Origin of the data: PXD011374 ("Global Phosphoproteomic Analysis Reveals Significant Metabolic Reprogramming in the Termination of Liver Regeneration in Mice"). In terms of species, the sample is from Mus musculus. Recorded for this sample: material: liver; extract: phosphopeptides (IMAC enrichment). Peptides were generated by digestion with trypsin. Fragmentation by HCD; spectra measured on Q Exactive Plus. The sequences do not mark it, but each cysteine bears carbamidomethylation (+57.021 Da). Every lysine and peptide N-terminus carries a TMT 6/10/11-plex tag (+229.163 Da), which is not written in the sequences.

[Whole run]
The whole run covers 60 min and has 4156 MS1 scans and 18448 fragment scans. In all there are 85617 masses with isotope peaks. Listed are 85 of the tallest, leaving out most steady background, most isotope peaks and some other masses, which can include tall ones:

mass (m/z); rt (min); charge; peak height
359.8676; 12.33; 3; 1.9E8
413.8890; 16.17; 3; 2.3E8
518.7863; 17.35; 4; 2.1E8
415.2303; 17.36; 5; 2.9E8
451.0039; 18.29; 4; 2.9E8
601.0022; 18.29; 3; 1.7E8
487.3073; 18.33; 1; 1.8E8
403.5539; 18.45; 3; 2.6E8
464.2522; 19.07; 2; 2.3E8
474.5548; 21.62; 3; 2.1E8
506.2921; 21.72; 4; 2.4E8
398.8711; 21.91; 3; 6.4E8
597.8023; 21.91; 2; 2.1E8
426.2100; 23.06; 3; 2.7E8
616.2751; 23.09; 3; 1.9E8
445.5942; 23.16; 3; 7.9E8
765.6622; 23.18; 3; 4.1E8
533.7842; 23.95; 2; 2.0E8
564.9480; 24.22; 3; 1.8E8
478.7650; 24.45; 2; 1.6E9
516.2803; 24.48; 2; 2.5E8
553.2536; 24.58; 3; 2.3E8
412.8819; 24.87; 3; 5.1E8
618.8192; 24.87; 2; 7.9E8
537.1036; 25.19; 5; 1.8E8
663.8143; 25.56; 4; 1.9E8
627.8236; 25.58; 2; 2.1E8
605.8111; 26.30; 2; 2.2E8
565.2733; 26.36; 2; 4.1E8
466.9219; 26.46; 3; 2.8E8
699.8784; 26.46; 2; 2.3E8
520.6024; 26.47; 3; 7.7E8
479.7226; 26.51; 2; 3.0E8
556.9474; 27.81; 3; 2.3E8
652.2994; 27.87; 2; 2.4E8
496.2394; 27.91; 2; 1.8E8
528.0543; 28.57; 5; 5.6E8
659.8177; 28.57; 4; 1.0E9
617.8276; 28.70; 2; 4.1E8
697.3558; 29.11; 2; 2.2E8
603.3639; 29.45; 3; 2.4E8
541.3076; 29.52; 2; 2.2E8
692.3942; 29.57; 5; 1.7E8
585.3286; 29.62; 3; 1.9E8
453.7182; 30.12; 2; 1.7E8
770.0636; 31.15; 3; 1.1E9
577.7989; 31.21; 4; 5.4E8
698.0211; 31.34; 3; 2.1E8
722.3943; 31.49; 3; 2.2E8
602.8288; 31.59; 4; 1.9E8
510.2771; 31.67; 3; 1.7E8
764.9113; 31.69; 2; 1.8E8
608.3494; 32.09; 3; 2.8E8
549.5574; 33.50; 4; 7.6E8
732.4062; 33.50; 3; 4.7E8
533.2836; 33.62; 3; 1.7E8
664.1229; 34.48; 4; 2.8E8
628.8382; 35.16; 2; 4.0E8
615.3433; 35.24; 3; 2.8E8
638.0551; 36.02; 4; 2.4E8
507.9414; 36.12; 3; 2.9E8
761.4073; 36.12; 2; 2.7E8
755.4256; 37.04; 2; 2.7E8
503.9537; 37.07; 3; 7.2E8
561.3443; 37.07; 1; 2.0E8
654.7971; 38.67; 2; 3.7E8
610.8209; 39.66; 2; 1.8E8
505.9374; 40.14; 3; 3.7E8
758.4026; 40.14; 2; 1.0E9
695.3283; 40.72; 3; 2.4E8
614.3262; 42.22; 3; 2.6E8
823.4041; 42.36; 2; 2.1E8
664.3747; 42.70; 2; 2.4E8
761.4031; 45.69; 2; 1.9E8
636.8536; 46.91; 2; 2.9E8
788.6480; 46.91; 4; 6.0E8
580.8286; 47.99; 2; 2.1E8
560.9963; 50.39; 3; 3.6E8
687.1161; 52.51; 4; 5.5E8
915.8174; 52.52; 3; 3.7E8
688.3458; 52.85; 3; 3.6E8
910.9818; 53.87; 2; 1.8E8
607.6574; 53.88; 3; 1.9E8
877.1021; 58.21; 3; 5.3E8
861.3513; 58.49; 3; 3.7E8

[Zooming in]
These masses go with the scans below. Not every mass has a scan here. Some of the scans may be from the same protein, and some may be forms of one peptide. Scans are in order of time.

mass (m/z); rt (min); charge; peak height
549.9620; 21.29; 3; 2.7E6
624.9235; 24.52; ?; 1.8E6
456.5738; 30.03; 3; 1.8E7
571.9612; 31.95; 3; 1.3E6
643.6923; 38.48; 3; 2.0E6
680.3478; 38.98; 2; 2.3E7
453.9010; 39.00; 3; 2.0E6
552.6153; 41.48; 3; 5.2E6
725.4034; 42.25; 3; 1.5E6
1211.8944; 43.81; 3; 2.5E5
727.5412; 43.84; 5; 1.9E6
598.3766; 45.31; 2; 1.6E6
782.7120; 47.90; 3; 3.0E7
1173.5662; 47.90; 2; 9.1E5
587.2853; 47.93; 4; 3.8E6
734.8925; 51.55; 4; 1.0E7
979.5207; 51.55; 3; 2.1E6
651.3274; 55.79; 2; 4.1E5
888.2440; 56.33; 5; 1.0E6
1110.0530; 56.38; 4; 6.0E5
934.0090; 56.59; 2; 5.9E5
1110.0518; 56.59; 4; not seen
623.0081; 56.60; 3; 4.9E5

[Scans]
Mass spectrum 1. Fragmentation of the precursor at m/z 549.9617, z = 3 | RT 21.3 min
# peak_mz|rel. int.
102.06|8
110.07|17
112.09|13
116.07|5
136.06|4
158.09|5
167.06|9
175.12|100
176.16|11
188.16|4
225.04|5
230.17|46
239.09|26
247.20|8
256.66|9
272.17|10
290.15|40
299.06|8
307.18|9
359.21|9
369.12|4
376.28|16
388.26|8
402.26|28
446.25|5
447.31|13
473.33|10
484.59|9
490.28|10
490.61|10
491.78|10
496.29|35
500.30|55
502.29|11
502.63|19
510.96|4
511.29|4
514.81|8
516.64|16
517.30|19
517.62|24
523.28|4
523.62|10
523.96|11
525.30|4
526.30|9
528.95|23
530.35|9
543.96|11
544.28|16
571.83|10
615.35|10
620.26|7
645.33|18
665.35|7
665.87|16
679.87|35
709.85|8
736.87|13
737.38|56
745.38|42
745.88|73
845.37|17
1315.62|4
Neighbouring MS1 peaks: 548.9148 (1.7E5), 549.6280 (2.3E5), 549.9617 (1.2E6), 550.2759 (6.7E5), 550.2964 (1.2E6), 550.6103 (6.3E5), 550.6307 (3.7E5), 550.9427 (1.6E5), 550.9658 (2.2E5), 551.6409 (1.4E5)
Plausible peptides:
* ESKPQGGSEDR	99%
Source protein: Pantothenate kinase 1 (Pank1, Q8K4K6)
Annotated peaks: y_1+ at 175.12, y_2+ at 290.15, y_6+ at 620.26, y_8+ at 845.37, y_10++ at 645.33, b_1+ at 359.21, b_2+ at 446.25, b_3++ at 402.26, b_5++ at 514.81, b_7++ at 571.83, b_8++ at 615.35, b_9++ at 679.87, b_10++ at 737.38, y_1-NH3+ at 158.09, precursor-H2O+++ at 543.96, precursor-NH3+++ at 544.28, imm(E) at 102.06, imm(R-NH3) at 112.09, intact tag at 230.17

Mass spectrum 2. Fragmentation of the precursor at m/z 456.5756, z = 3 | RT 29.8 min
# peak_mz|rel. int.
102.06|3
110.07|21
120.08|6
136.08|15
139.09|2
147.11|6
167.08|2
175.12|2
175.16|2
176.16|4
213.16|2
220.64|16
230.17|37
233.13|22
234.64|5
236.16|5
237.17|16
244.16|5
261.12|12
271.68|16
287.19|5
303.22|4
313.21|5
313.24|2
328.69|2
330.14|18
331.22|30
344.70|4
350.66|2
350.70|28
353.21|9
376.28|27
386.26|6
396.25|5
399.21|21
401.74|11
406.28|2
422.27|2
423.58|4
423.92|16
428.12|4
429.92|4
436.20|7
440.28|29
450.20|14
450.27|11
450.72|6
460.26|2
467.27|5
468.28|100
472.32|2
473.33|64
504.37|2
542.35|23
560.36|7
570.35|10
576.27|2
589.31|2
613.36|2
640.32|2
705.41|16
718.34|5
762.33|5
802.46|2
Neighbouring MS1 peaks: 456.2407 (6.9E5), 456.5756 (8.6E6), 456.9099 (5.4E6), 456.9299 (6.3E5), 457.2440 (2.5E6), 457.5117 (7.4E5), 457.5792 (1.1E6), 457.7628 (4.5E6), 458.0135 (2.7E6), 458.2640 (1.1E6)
Plausible peptides:
* THPYS(+79.97)PK	99%
Source protein: Upstream stimulatory factor 1 (Usf1, Q61069) (or a close relative)
Annotated peaks: y_1+ at 376.28, y_2+ at 473.33, y_2++ at 237.17, y_3+ at 640.32, y_5++ at 450.72, b_1+ at 331.22, b_2+ at 468.28, b_2++ at 234.64, y_3-H3PO4+ at 542.35, y_3-H3PO4++ at 271.68, y_4-H3PO4+ at 705.41, y_4-H3PO4++ at 353.21, y_5-H3PO4+ at 802.46, y_5-H3PO4++ at 401.74, b_2-H2O+ at 450.27, b_5-H3PO4++ at 399.21, a_1+ at 303.22, a_2+ at 440.28, precursor-H3PO4+++ at 423.92, PY-CO internal at 233.13, PY internal at 261.12, PYS(+79.97) internal at 428.12, imm(H) at 110.07, imm(Y) at 136.08, intact tag at 230.17

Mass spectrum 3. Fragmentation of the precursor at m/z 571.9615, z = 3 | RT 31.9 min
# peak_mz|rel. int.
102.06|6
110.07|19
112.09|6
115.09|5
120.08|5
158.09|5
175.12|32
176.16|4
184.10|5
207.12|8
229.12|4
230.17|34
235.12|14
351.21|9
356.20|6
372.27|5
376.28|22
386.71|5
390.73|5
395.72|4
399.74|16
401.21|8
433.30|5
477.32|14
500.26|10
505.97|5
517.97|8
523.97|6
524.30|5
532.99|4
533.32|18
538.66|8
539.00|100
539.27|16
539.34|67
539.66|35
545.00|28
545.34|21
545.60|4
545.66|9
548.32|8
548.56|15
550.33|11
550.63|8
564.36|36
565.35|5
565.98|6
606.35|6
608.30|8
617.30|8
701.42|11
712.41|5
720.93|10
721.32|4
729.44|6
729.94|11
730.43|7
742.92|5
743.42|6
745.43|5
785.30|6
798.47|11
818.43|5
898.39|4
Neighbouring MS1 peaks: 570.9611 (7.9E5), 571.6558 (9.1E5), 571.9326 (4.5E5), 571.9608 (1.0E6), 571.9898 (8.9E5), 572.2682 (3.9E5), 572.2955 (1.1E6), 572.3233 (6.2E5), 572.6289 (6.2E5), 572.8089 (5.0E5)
Plausible peptides:
* S(+79.97)M(+15.99)TASLPHSTK	60%
* SM(+15.99)T(+79.97)ASLPHSTK	30%
* SM(+15.99)TAS(+79.97)LPHSTK	10%
Positional isomers that this scan does not fully resolve.
Source protein: Macrophage scavenger receptor types I and II (Msr1, P30204)
Annotated peaks under the best match: y_1+ at 376.28, y_2+ at 477.32, y_3+ at 564.36, y_4+ at 701.42, y_4++ at 351.21, y_5+ at 798.47, y_5++ at 399.74, y_5-H2O++ at 390.73, b_5-H2O+ at 785.30, b_6-H3PO4+ at 818.43, b_6-H2O+ at 898.39, precursor-CH4SO+++ at 550.63, imm(H) at 110.07, intact tag at 230.17

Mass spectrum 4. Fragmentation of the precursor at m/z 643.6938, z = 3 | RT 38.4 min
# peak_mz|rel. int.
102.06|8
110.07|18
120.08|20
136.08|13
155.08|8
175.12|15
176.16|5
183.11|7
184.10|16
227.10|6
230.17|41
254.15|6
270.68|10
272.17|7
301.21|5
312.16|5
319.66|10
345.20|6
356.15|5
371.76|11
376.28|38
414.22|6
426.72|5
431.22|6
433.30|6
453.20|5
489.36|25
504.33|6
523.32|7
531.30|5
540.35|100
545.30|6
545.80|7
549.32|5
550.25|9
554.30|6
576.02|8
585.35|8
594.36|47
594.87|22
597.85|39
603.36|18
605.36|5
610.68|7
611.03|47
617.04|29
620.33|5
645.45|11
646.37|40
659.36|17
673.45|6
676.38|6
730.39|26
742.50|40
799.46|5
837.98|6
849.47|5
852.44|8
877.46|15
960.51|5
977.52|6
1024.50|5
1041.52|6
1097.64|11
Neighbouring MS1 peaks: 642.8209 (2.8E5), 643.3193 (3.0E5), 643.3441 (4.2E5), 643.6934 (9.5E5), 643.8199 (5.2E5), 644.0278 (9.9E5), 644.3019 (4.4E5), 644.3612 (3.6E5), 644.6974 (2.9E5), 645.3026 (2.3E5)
Plausible peptides:
* ART(+79.97)PPPEEPGVLK	99%
Source protein: Uncharacterized protein C14orf93 homolog (Q8K2W9)
Annotated peaks: y_1+ at 376.28, y_2+ at 489.36, y_4+ at 645.45, y_5+ at 742.50, y_5++ at 371.76, y_8+ at 1097.64, y_8++ at 549.32, y_9++ at 597.85, y_10++ at 646.37, b_1+ at 301.21, b_3++ at 319.66, b_3-H3PO4+ at 540.35, b_3-H3PO4++ at 270.68, b_8-H3PO4++ at 545.30, precursor-H3PO4+++ at 611.03, PG internal at 155.08, PE internal at 227.10, PGV internal at 254.15, PEE internal at 356.15, PPEE internal at 453.20, PPPEE internal at 550.25, imm(E) at 102.06, intact tag at 230.17

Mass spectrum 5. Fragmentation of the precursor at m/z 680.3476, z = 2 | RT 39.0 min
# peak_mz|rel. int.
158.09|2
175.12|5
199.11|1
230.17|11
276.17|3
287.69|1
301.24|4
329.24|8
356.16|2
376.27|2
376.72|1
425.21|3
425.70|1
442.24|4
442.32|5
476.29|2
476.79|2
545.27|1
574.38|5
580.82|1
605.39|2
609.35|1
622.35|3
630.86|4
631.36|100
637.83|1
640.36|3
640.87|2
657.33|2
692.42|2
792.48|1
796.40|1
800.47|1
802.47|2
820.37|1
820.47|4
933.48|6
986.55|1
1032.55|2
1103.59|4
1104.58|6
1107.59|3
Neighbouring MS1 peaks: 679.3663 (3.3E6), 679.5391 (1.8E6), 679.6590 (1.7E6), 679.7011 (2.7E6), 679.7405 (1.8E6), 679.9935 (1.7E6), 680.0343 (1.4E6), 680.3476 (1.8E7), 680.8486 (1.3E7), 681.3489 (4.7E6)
Plausible peptides:
* VIYSQPS(+79.97)TR	98%
Source protein: Junctional adhesion molecule A (F11r, O88792)
Annotated peaks: y_1+ at 175.12, y_2+ at 276.17, b_1+ at 329.24, b_2+ at 442.32, b_3+ at 605.39, b_4+ at 692.42, b_5+ at 820.47, y_1-NH3+ at 158.09, y_4-H3PO4+ at 442.24, y_6-H3PO4+ at 657.33, y_8-H3PO4+ at 933.48, b_5-H2O+ at 802.47, b_7-H3PO4+ at 986.55, a_1+ at 301.24, a_5+ at 792.48, precursor-H3PO4++ at 631.36, intact tag at 230.17

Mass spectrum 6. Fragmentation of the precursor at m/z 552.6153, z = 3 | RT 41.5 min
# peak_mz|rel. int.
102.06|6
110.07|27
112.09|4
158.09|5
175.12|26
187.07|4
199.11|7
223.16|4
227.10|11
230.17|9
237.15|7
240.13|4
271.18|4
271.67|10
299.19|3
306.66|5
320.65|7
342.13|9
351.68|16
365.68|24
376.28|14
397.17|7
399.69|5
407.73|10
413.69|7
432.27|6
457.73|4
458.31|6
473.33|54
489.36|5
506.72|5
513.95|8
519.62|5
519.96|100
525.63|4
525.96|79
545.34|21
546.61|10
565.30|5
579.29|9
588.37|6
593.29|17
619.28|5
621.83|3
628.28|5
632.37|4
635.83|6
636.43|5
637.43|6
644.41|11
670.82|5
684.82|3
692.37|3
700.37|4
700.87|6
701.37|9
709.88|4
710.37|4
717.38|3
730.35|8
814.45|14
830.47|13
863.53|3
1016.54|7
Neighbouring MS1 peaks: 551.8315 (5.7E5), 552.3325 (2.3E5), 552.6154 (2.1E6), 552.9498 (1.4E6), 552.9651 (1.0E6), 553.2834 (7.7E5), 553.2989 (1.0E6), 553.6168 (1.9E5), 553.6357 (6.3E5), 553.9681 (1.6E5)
Plausible peptides:
* S(+79.97)RSGEGEVSGLLR	55%
* SRS(+79.97)GEGEVSGLLR	40%
Positional isomers that this scan does not fully resolve.
Source protein: Transcription intermediary factor 1-beta (Trim28, Q62318)
Annotated peaks under the best match: y_1+ at 175.12, y_4+ at 458.31, y_5+ at 545.34, y_6+ at 644.41, y_8+ at 830.47, y_10+ at 1016.54, b_1+ at 397.17, b_3++ at 320.65, b_5++ at 413.69, b_7++ at 506.72, b_10++ at 628.28, b_11++ at 684.82, y_1-NH3+ at 158.09, y_2-NH3+ at 271.18, b_3-H3PO4++ at 271.67, b_7-H3PO4++ at 457.73, b_10-H3PO4++ at 579.29, b_10-H2O++ at 619.28, b_11-H3PO4++ at 635.83, b_12-H3PO4++ at 692.37, precursor-H3PO4+++ at 519.96, precursor-H2O+++ at 546.61, imm(E) at 102.06, imm(R-NH3) at 112.09, intact tag at 230.17

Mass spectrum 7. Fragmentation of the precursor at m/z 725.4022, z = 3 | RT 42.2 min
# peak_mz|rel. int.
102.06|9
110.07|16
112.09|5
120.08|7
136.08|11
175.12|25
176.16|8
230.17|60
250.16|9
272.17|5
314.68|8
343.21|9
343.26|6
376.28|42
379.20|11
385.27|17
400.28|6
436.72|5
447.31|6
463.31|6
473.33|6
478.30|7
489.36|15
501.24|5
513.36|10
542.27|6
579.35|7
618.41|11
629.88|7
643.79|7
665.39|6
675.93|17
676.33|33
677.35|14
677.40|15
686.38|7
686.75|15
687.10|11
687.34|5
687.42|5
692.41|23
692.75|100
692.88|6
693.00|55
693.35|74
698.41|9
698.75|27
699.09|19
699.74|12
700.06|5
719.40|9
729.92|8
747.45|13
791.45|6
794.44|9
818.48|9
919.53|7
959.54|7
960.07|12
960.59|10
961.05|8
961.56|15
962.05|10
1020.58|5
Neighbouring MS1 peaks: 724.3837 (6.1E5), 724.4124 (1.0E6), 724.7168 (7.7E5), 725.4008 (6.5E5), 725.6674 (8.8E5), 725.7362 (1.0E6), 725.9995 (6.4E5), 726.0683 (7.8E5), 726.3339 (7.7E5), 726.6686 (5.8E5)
Plausible peptides:
* LKS(+79.97)GETTTAEEIK	99%
Source protein: Medium-chain acyl-CoA ligase ACSF2, mitochondrial (Acsf2, Q8VCW8)
Annotated peaks: y_1+ at 376.28, y_2+ at 489.36, y_3+ at 618.41, y_4+ at 747.45, y_5+ at 818.48, y_6+ at 919.53, y_7+ at 1020.58, b_1+ at 343.26, b_3-H3PO4++ at 385.27, b_5-H3PO4++ at 478.30, b_7-H3PO4++ at 579.35, b_8-H3PO4++ at 629.88, b_9-H3PO4++ at 665.39, b_10-H3PO4++ at 729.92, b_11-H3PO4++ at 794.44, precursor-H3PO4+++ at 692.75, precursor-H2O+++ at 719.40, imm(E) at 102.06, intact tag at 230.17

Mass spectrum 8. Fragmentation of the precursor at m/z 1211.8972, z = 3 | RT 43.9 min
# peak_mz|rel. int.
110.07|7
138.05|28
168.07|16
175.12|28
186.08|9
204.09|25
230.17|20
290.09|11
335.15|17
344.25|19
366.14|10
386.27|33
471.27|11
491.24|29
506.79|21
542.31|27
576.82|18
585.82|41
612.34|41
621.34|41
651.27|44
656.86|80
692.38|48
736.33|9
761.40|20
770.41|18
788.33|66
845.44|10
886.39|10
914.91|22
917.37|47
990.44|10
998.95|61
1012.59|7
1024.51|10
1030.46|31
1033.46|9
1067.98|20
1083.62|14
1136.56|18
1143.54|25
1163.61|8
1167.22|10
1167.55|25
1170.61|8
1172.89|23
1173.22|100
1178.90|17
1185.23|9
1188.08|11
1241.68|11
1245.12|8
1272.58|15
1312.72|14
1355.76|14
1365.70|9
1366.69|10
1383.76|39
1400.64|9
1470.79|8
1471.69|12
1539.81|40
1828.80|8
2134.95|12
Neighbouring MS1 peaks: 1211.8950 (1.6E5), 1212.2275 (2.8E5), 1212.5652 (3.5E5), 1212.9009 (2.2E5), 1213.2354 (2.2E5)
Plausible peptides:
* RPAASSAAAASAAASS(+79.97)PAGGGGEAQELLEHCGVCR	99%
Source protein: Transcription intermediary factor 1-beta (Trim28, Q62318)
Annotated peaks: y_1+ at 175.12, y_2+ at 335.15, y_4+ at 491.24, y_5+ at 651.27, y_6+ at 788.33, y_7+ at 917.37, y_8+ at 1030.46, y_9+ at 1143.54, y_10+ at 1272.58, y_11+ at 1400.64, y_16++ at 886.39, y_17+ at 1828.80, y_17++ at 914.91, y_19++ at 998.95, b_1+ at 386.27, b_8++ at 471.27, b_9++ at 506.79, b_10+ at 1083.62, b_10++ at 542.31, b_11++ at 585.82, b_12+ at 1241.68, b_12++ at 621.34, b_13+ at 1312.72, b_13++ at 656.86, b_14+ at 1383.76, b_14++ at 692.38, b_15+ at 1470.79, y_19-NH3++ at 990.44, y_20-H3PO4++ at 1033.46, b_11-H2O++ at 576.82, b_12-H2O++ at 612.34, b_16-H3PO4+ at 1539.81, b_16-H3PO4++ at 770.41, a_14+ at 1355.76, imm(H) at 110.07, intact tag at 230.17

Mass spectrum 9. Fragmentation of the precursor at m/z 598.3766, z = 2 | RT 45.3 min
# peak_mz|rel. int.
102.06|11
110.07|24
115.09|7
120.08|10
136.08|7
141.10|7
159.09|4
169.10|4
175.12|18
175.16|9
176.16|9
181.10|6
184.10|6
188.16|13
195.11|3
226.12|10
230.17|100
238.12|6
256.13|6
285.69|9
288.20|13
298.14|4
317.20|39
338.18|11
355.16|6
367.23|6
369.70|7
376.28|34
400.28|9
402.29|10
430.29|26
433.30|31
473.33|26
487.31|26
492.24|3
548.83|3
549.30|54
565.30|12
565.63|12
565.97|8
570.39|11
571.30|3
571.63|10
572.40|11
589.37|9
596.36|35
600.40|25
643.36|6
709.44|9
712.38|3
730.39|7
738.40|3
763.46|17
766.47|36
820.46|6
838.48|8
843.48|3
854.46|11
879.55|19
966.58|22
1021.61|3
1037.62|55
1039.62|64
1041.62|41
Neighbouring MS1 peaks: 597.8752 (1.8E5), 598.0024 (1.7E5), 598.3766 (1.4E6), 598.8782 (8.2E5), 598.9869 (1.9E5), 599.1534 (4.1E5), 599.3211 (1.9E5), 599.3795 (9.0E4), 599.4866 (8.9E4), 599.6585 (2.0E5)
Plausible peptides:
* SLGLYGK	99%
Source protein: Glutathione S-transferase P 1 (Gstp1, P19157) (or a close relative)
Annotated peaks: y_1+ at 376.28, y_2+ at 433.30, y_3+ at 596.36, y_4+ at 709.44, y_5+ at 766.47, y_6+ at 879.55, b_1+ at 317.20, b_2+ at 430.29, b_3+ at 487.31, b_4+ at 600.40, b_5+ at 763.46, a_2+ at 402.29, a_4+ at 572.40, precursor-H2O++ at 589.37, imm(Y) at 136.08, intact tag at 230.17

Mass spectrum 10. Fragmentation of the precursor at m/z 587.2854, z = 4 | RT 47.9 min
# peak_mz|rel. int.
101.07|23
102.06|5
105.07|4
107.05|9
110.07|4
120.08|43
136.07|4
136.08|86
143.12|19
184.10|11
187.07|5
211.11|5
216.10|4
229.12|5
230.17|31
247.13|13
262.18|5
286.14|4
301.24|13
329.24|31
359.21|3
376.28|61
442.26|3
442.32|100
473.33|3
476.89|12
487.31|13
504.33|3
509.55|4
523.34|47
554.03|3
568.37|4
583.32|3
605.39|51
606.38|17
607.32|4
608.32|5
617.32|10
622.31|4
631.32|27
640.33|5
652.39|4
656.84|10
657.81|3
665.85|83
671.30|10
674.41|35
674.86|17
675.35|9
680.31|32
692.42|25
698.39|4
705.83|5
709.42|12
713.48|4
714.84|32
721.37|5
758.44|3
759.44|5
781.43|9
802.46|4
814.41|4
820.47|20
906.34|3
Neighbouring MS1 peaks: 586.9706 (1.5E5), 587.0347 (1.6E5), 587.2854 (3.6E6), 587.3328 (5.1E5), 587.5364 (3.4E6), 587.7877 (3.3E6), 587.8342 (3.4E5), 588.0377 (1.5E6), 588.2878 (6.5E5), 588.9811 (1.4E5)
Against scan 5, the neutral mass is about 986.43 Da heavier. Recurring here: that scan's b_1+, b_2+, b_3+, b_4+ and b_5+.
Plausible peptides:
* VIYSQPS(+79.97)TRS(+79.97)EGEFK	55%
* VIYSQPST(+79.97)RS(+79.97)EGEFK	25%
* VIYSQPS(+79.97)T(+79.97)RSEGEFK	20%
Positional isomers that this scan does not fully resolve.
Source protein: Junctional adhesion molecule A (F11r, O88792)
Annotated peaks under the best match: y_1+ at 376.28, y_2+ at 523.34, y_2++ at 262.18, y_3+ at 652.39, y_10+++ at 509.55, b_1+ at 329.24, b_2+ at 442.32, b_3+ at 605.39, b_4+ at 692.42, b_5+ at 820.47, y_10-H3PO4++ at 714.84, b_4-H2O+ at 674.41, b_5-H2O+ at 802.46, a_1+ at 301.24, EG internal at 187.07, SQ internal at 216.10, imm(Q) at 101.07, imm(E) at 102.06, imm(F) at 120.08, imm(Y) at 136.08, intact tag at 230.17

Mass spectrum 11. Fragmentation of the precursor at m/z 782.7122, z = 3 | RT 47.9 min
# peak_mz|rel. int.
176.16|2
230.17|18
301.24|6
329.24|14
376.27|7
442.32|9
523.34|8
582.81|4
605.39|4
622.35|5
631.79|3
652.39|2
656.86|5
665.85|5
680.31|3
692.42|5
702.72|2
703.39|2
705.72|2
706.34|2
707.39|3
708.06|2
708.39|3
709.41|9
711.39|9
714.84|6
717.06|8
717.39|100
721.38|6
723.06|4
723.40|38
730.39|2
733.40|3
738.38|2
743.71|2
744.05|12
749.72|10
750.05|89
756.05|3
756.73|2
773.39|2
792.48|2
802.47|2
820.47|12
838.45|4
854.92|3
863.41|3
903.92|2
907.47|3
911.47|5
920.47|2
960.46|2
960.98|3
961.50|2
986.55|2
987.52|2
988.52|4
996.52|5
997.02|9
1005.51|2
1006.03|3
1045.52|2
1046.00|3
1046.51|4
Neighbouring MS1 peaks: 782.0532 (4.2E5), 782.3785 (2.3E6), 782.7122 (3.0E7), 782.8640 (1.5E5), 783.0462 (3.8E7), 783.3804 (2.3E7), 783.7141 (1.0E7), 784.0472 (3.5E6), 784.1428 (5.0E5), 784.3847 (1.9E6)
Compared with scan 5, this peptide measures about 986.43 Da heavier. Recurring here: scan 5's b_1+, b_2+, b_3+, b_4+ and b_5+.
Plausible peptides:
* VIYSQPS(+79.97)TRS(+79.97)EGEFK	90%
* VIYSQPS(+79.97)T(+79.97)RSEGEFK	5%
Positional isomers that this scan does not fully resolve.
Source protein: Junctional adhesion molecule A (F11r, O88792)
Annotated peaks under the best match: y_1+ at 376.27, y_2+ at 523.34, y_3+ at 652.39, y_4+ at 709.41, y_5+ at 838.45, y_8++ at 631.79, b_1+ at 329.24, b_2+ at 442.32, b_3+ at 605.39, b_4+ at 692.42, b_5+ at 820.47, y_6-H3PO4+ at 907.47, y_8-H3PO4++ at 582.81, y_10-H3PO4++ at 714.84, y_13-H3PO4++ at 903.92, y_14-H3PO4++ at 960.46, b_5-H2O+ at 802.47, b_7-H3PO4+ at 986.55, b_9-H3PO4++ at 622.35, b_13-H3PO4++ at 863.41, a_1+ at 301.24, a_5+ at 792.48, precursor-H3PO4+++ at 750.05, intact tag at 230.17

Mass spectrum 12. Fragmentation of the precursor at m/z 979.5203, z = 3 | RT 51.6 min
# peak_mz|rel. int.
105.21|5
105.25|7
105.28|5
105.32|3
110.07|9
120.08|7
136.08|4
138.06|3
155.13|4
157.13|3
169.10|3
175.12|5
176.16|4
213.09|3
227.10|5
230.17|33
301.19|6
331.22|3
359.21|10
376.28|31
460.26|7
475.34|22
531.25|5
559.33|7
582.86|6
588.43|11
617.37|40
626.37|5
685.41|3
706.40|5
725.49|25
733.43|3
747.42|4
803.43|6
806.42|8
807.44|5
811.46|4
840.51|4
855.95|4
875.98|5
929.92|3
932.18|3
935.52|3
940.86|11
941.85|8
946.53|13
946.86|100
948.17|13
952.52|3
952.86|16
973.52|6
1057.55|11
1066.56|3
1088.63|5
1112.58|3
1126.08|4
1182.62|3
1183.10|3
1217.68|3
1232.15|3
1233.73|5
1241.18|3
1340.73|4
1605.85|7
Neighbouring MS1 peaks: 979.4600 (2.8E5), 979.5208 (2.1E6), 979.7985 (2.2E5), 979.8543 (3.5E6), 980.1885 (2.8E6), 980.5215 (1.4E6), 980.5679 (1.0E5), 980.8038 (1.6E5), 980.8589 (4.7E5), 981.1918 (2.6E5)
Plausible peptides:
* ETVFTKS(+79.97)PYQEFTDHLVK	99%
Source protein: Small ribosomal subunit protein uS5 (Rps2, P25444)
Annotated peaks: y_1+ at 376.28, y_2+ at 475.34, y_3+ at 588.43, y_4+ at 725.49, y_5+ at 840.51, y_7+ at 1088.63, y_8+ at 1217.68, y_11+ at 1605.85, y_11++ at 803.43, b_1+ at 359.21, b_2+ at 460.26, b_3+ at 559.33, b_4+ at 706.40, b_5+ at 807.44, b_6++ at 582.86, b_7-H3PO4+ at 1233.73, b_7-H3PO4++ at 617.37, b_9-H3PO4++ at 747.42, b_10-H3PO4++ at 811.46, b_11-H3PO4++ at 875.98, b_14-H3PO4++ at 1057.55, b_15-H3PO4++ at 1126.08, b_16-H3PO4++ at 1182.62, b_17-H3PO4++ at 1232.15, a_1+ at 331.22, precursor-H3PO4+++ at 946.86, precursor-H2O+++ at 973.52, imm(H) at 110.07, imm(F) at 120.08, imm(Y) at 136.08, intact tag at 230.17

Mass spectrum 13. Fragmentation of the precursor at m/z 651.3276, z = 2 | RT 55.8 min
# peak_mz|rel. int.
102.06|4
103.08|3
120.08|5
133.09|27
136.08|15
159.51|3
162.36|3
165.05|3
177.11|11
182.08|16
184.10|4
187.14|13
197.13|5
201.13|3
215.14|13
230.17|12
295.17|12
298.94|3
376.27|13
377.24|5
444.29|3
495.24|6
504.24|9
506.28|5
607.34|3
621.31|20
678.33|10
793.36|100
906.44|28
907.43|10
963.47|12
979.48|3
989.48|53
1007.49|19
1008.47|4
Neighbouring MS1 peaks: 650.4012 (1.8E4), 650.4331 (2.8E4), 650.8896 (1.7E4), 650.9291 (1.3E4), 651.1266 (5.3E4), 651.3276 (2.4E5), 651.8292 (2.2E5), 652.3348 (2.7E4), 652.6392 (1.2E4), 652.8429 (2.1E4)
Plausible peptides:
* FEDGDLTLY	99%
Source protein: Glutathione S-transferase P 1 (Gstp1, P19157) (or a close relative)
Annotated peaks: y_1+ at 182.08, y_2+ at 295.17, b_1+ at 377.24, b_2+ at 506.28, b_3+ at 621.31, b_4+ at 678.33, b_5+ at 793.36, b_6+ at 906.44, b_7+ at 1007.49, b_7-H2O+ at 989.48, LT-CO internal at 187.14, LT-H2O internal at 197.13, LT internal at 215.14, imm(E) at 102.06, imm(F) at 120.08, imm(Y) at 136.08, intact tag at 230.17

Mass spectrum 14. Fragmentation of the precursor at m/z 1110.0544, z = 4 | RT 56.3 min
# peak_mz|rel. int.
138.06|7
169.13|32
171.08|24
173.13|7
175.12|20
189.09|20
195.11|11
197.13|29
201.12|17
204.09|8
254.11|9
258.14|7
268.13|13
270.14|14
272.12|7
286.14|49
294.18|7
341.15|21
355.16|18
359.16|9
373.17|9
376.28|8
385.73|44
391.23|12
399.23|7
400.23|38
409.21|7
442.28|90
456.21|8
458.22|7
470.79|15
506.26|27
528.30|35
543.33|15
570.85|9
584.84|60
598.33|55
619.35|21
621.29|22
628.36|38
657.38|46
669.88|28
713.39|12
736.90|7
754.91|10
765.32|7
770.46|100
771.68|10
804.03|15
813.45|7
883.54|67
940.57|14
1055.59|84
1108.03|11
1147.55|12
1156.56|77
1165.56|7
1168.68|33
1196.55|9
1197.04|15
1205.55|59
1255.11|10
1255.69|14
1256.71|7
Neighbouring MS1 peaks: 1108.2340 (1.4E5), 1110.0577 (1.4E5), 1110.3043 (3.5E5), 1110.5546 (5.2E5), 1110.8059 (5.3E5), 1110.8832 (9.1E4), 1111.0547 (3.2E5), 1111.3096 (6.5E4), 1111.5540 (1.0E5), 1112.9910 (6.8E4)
Plausible peptides:
* EALNIIGDISTSTVSTPVPPPVDDTWLQNTSGHS(+79.97)PTPQR	75%
* EALNIIGDISTSTVSTPVPPPVDDTWLQNTS(+79.97)GHSPTPQR	10%
Positional isomers that this scan does not fully resolve.
Source protein: Dynamin-2 (Dnm2, P39054)
Annotated peaks under the best match: y_1+ at 175.12, y_3+ at 400.23, y_5+ at 598.33, y_6+ at 765.32, y_20+++ at 771.68, y_21++ at 1205.55, y_21+++ at 804.03, b_3+ at 543.33, b_4+ at 657.38, b_5+ at 770.46, b_6+ at 883.54, b_7+ at 940.57, b_8+ at 1055.59, b_9+ at 1168.68, y_20-H3PO4++ at 1108.03, y_21-H3PO4++ at 1156.56, y_21-H2O++ at 1196.55, y_21-NH3++ at 1197.04, PV-CO internal at 169.13, ST-H2O internal at 171.08, IS-CO internal at 173.13, ST internal at 189.09, PP internal at 195.11, PV internal at 197.13, IS internal at 201.12, IGD internal at 286.14, PVP internal at 294.18, GDIS internal at 373.17, PVPP internal at 391.23, PPVD internal at 409.21, PPPVD internal at 506.26, PPPVDD internal at 621.29

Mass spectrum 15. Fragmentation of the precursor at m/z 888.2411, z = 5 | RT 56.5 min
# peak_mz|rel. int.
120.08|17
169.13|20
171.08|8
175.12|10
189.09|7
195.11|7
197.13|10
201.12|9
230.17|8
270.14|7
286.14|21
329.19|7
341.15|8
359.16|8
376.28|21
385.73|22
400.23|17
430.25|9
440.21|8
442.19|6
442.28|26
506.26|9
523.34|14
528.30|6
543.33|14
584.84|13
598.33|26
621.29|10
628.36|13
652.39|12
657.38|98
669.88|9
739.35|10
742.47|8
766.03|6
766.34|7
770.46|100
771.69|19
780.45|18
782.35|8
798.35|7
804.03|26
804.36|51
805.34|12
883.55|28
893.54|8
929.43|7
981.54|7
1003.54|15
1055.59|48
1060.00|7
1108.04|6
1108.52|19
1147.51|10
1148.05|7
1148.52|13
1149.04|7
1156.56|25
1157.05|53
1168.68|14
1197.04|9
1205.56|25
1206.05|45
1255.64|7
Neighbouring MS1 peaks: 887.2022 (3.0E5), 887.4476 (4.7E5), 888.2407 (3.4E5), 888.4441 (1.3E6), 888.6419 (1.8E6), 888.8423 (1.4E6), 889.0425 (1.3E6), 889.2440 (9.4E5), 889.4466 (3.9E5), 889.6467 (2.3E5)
Plausible peptides:
* EALNIIGDISTSTVSTPVPPPVDDTWLQNTSGHS(+79.97)PTPQR	70%
* EALNIIGDISTSTVSTPVPPPVDDTWLQNTS(+79.97)GHSPTPQR	15%
Positional isomers that this scan does not fully resolve.
Source protein: Dynamin-2 (Dnm2, P39054)
Annotated peaks under the best match: y_1+ at 175.12, y_3+ at 400.23, y_5+ at 598.33, y_21++ at 1205.56, y_21+++ at 804.03, b_2+ at 430.25, b_3+ at 543.33, b_4+ at 657.38, b_5+ at 770.46, b_6+ at 883.55, b_8+ at 1055.59, b_9+ at 1168.68, y_20-H3PO4++ at 1108.04, y_21-H3PO4++ at 1156.56, y_21-NH3++ at 1197.04, PV-CO internal at 169.13, ST-H2O internal at 171.08, ST internal at 189.09, PP internal at 195.11, PV internal at 197.13, IS internal at 201.12, IGD internal at 286.14, PPPVD internal at 506.26, PPPVDD internal at 621.29, intact tag at 230.17, y_21+++ M+1 at 804.36, y_21-H3PO4++ M+1 at 1157.05

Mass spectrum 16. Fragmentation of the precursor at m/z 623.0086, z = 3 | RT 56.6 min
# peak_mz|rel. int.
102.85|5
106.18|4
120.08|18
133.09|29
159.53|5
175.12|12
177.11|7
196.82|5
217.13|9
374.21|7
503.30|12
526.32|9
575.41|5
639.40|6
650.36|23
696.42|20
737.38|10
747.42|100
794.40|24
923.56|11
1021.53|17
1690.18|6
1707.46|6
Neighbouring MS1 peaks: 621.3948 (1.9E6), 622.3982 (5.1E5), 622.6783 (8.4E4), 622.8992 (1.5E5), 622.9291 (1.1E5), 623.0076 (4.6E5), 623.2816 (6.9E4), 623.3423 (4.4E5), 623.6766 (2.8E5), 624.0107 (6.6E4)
Plausible peptides:
* VS(+79.97)QLGLNVPFSLQR	98%
Source protein: PDCD10 and GCKIII kinases-associated protein 1 (Pgcka1, Q99K99)
Annotated peaks: y_1+ at 175.12, y_4+ at 503.30, y_5+ at 650.36, y_6+ at 747.42, y_6++ at 374.21, b_4+ at 737.38, b_5+ at 794.40, b_7+ at 1021.53, b_3-H3PO4+ at 526.32, b_4-H3PO4+ at 639.40, b_5-H3PO4+ at 696.42, b_7-H3PO4+ at 923.56, imm(F) at 120.08

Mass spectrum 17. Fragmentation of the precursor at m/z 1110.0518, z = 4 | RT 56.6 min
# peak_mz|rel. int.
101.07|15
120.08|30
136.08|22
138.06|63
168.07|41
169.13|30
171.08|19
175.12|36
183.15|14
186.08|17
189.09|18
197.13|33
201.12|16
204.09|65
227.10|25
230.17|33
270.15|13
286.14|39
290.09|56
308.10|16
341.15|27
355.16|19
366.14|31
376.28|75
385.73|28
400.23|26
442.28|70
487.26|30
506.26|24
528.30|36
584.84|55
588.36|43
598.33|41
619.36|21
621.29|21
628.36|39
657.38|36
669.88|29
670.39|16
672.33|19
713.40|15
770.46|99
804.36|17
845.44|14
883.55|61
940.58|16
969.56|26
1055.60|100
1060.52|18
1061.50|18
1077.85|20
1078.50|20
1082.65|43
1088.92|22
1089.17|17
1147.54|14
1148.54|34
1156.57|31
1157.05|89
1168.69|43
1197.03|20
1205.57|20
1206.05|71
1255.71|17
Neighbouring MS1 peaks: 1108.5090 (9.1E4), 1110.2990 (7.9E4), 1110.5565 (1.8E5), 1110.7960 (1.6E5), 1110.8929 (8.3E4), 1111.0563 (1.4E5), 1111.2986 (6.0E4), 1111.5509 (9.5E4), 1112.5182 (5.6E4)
Plausible peptides:
* EALNIIGDISTSTVSTPVPPPVDDTWLQNTSGHS(+79.97)PTPQR	55%
* EALNIIGDISTSTVSTPVPPPVDDTWLQNTS(+79.97)GHSPTPQR	20%
* EALNIIGDISTSTVSTPVPPPVDDTWLQNT(+79.97)SGHSPTPQR	5%
Positional isomers that this scan does not fully resolve.
Source protein: Dynamin-2 (Dnm2, P39054)
Annotated peaks under the best match: y_1+ at 175.12, y_3+ at 400.23, y_5+ at 598.33, y_29+++ at 1061.50, b_4+ at 657.38, b_5+ at 770.46, b_6+ at 883.55, b_8+ at 1055.60, b_9+ at 1168.69, b_10+ at 1255.71, y_21-H3PO4++ at 1156.57, y_21-NH3++ at 1197.03, IGD internal at 286.14, PPPVD internal at 506.26, PPPVDD internal at 621.29, imm(Q) at 101.07, intact tag at 230.17

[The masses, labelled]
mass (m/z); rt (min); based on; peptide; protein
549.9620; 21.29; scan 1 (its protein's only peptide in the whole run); ESKPQGGSEDR; Pank1 (rests on one peptide)
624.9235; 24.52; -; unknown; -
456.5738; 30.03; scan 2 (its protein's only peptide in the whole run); THPYS(+79.97)PK; Usf1 (or a close relative) (rests on one peptide)
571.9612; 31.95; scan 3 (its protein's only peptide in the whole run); S(+79.97)M(+15.99)TASLPHSTK (site uncertain); Msr1 (rests on one peptide)
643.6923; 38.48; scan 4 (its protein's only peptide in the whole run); ART(+79.97)PPPEEPGVLK; Uncharacterized protein C14orf93 homolog (Q8K2W9) (rests on one peptide)
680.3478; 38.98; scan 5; VIYSQPS(+79.97)TR; F11r
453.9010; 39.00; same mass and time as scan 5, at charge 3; VIYSQPS(+79.97)TR; F11r
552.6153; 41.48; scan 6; S(+79.97)RSGEGEVSGLLR (site uncertain); Trim28
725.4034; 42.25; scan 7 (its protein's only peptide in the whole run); LKS(+79.97)GETTTAEEIK; Acsf2 (rests on one peptide)
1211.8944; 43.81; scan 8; RPAASSAAAASAAASS(+79.97)PAGGGGEAQELLEHCGVCR; Trim28
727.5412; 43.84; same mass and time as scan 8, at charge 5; RPAASSAAAASAAASS(+79.97)PAGGGGEAQELLEHCGVCR; Trim28
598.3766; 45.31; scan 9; SLGLYGK; Gstp1 (or a close relative)
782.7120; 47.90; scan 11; VIYSQPS(+79.97)TRS(+79.97)EGEFK (site uncertain); F11r
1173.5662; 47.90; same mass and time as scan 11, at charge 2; VIYSQPS(+79.97)TRS(+79.97)EGEFK (site uncertain); F11r
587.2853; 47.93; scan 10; VIYSQPS(+79.97)TRS(+79.97)EGEFK (site uncertain); F11r
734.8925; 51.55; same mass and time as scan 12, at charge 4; ETVFTKS(+79.97)PYQEFTDHLVK; Rps2
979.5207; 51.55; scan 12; ETVFTKS(+79.97)PYQEFTDHLVK; Rps2
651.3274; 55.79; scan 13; FEDGDLTLY; Gstp1 (or a close relative)
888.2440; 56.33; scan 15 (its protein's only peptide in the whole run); EALNIIGDISTSTVSTPVPPPVDDTWLQNTSGHS(+79.97)PTPQR (site uncertain); Dnm2 (rests on one peptide)
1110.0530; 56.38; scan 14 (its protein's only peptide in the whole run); EALNIIGDISTSTVSTPVPPPVDDTWLQNTSGHS(+79.97)PTPQR (site uncertain); Dnm2 (rests on one peptide)
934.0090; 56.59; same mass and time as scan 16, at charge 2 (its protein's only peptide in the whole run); VS(+79.97)QLGLNVPFSLQR; Pgcka1 (rests on one peptide)
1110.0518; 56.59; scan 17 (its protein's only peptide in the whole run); EALNIIGDISTSTVSTPVPPPVDDTWLQNTSGHS(+79.97)PTPQR (site uncertain); Dnm2 (rests on one peptide)
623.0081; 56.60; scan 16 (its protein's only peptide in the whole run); VS(+79.97)QLGLNVPFSLQR; Pgcka1 (rests on one peptide)

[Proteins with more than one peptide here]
- Scans 5, 10 and 11: 2 peptides of Junctional adhesion molecule A (F11r, O88792). These scans cover residues 279-293 of its 300 residues.
- Scans 6 and 8: 2 peptides of Transcription intermediary factor 1-beta (Trim28, Q62318). These scans cover residues 36-70 and 471-483 of its 834 residues.
- Scans 9 and 13: 2 peptides of Glutathione S-transferase P 1 (Gstp1, P19157). These scans cover residues 56-64 and 76-82 of its 210 residues. Each could also come from a close relative.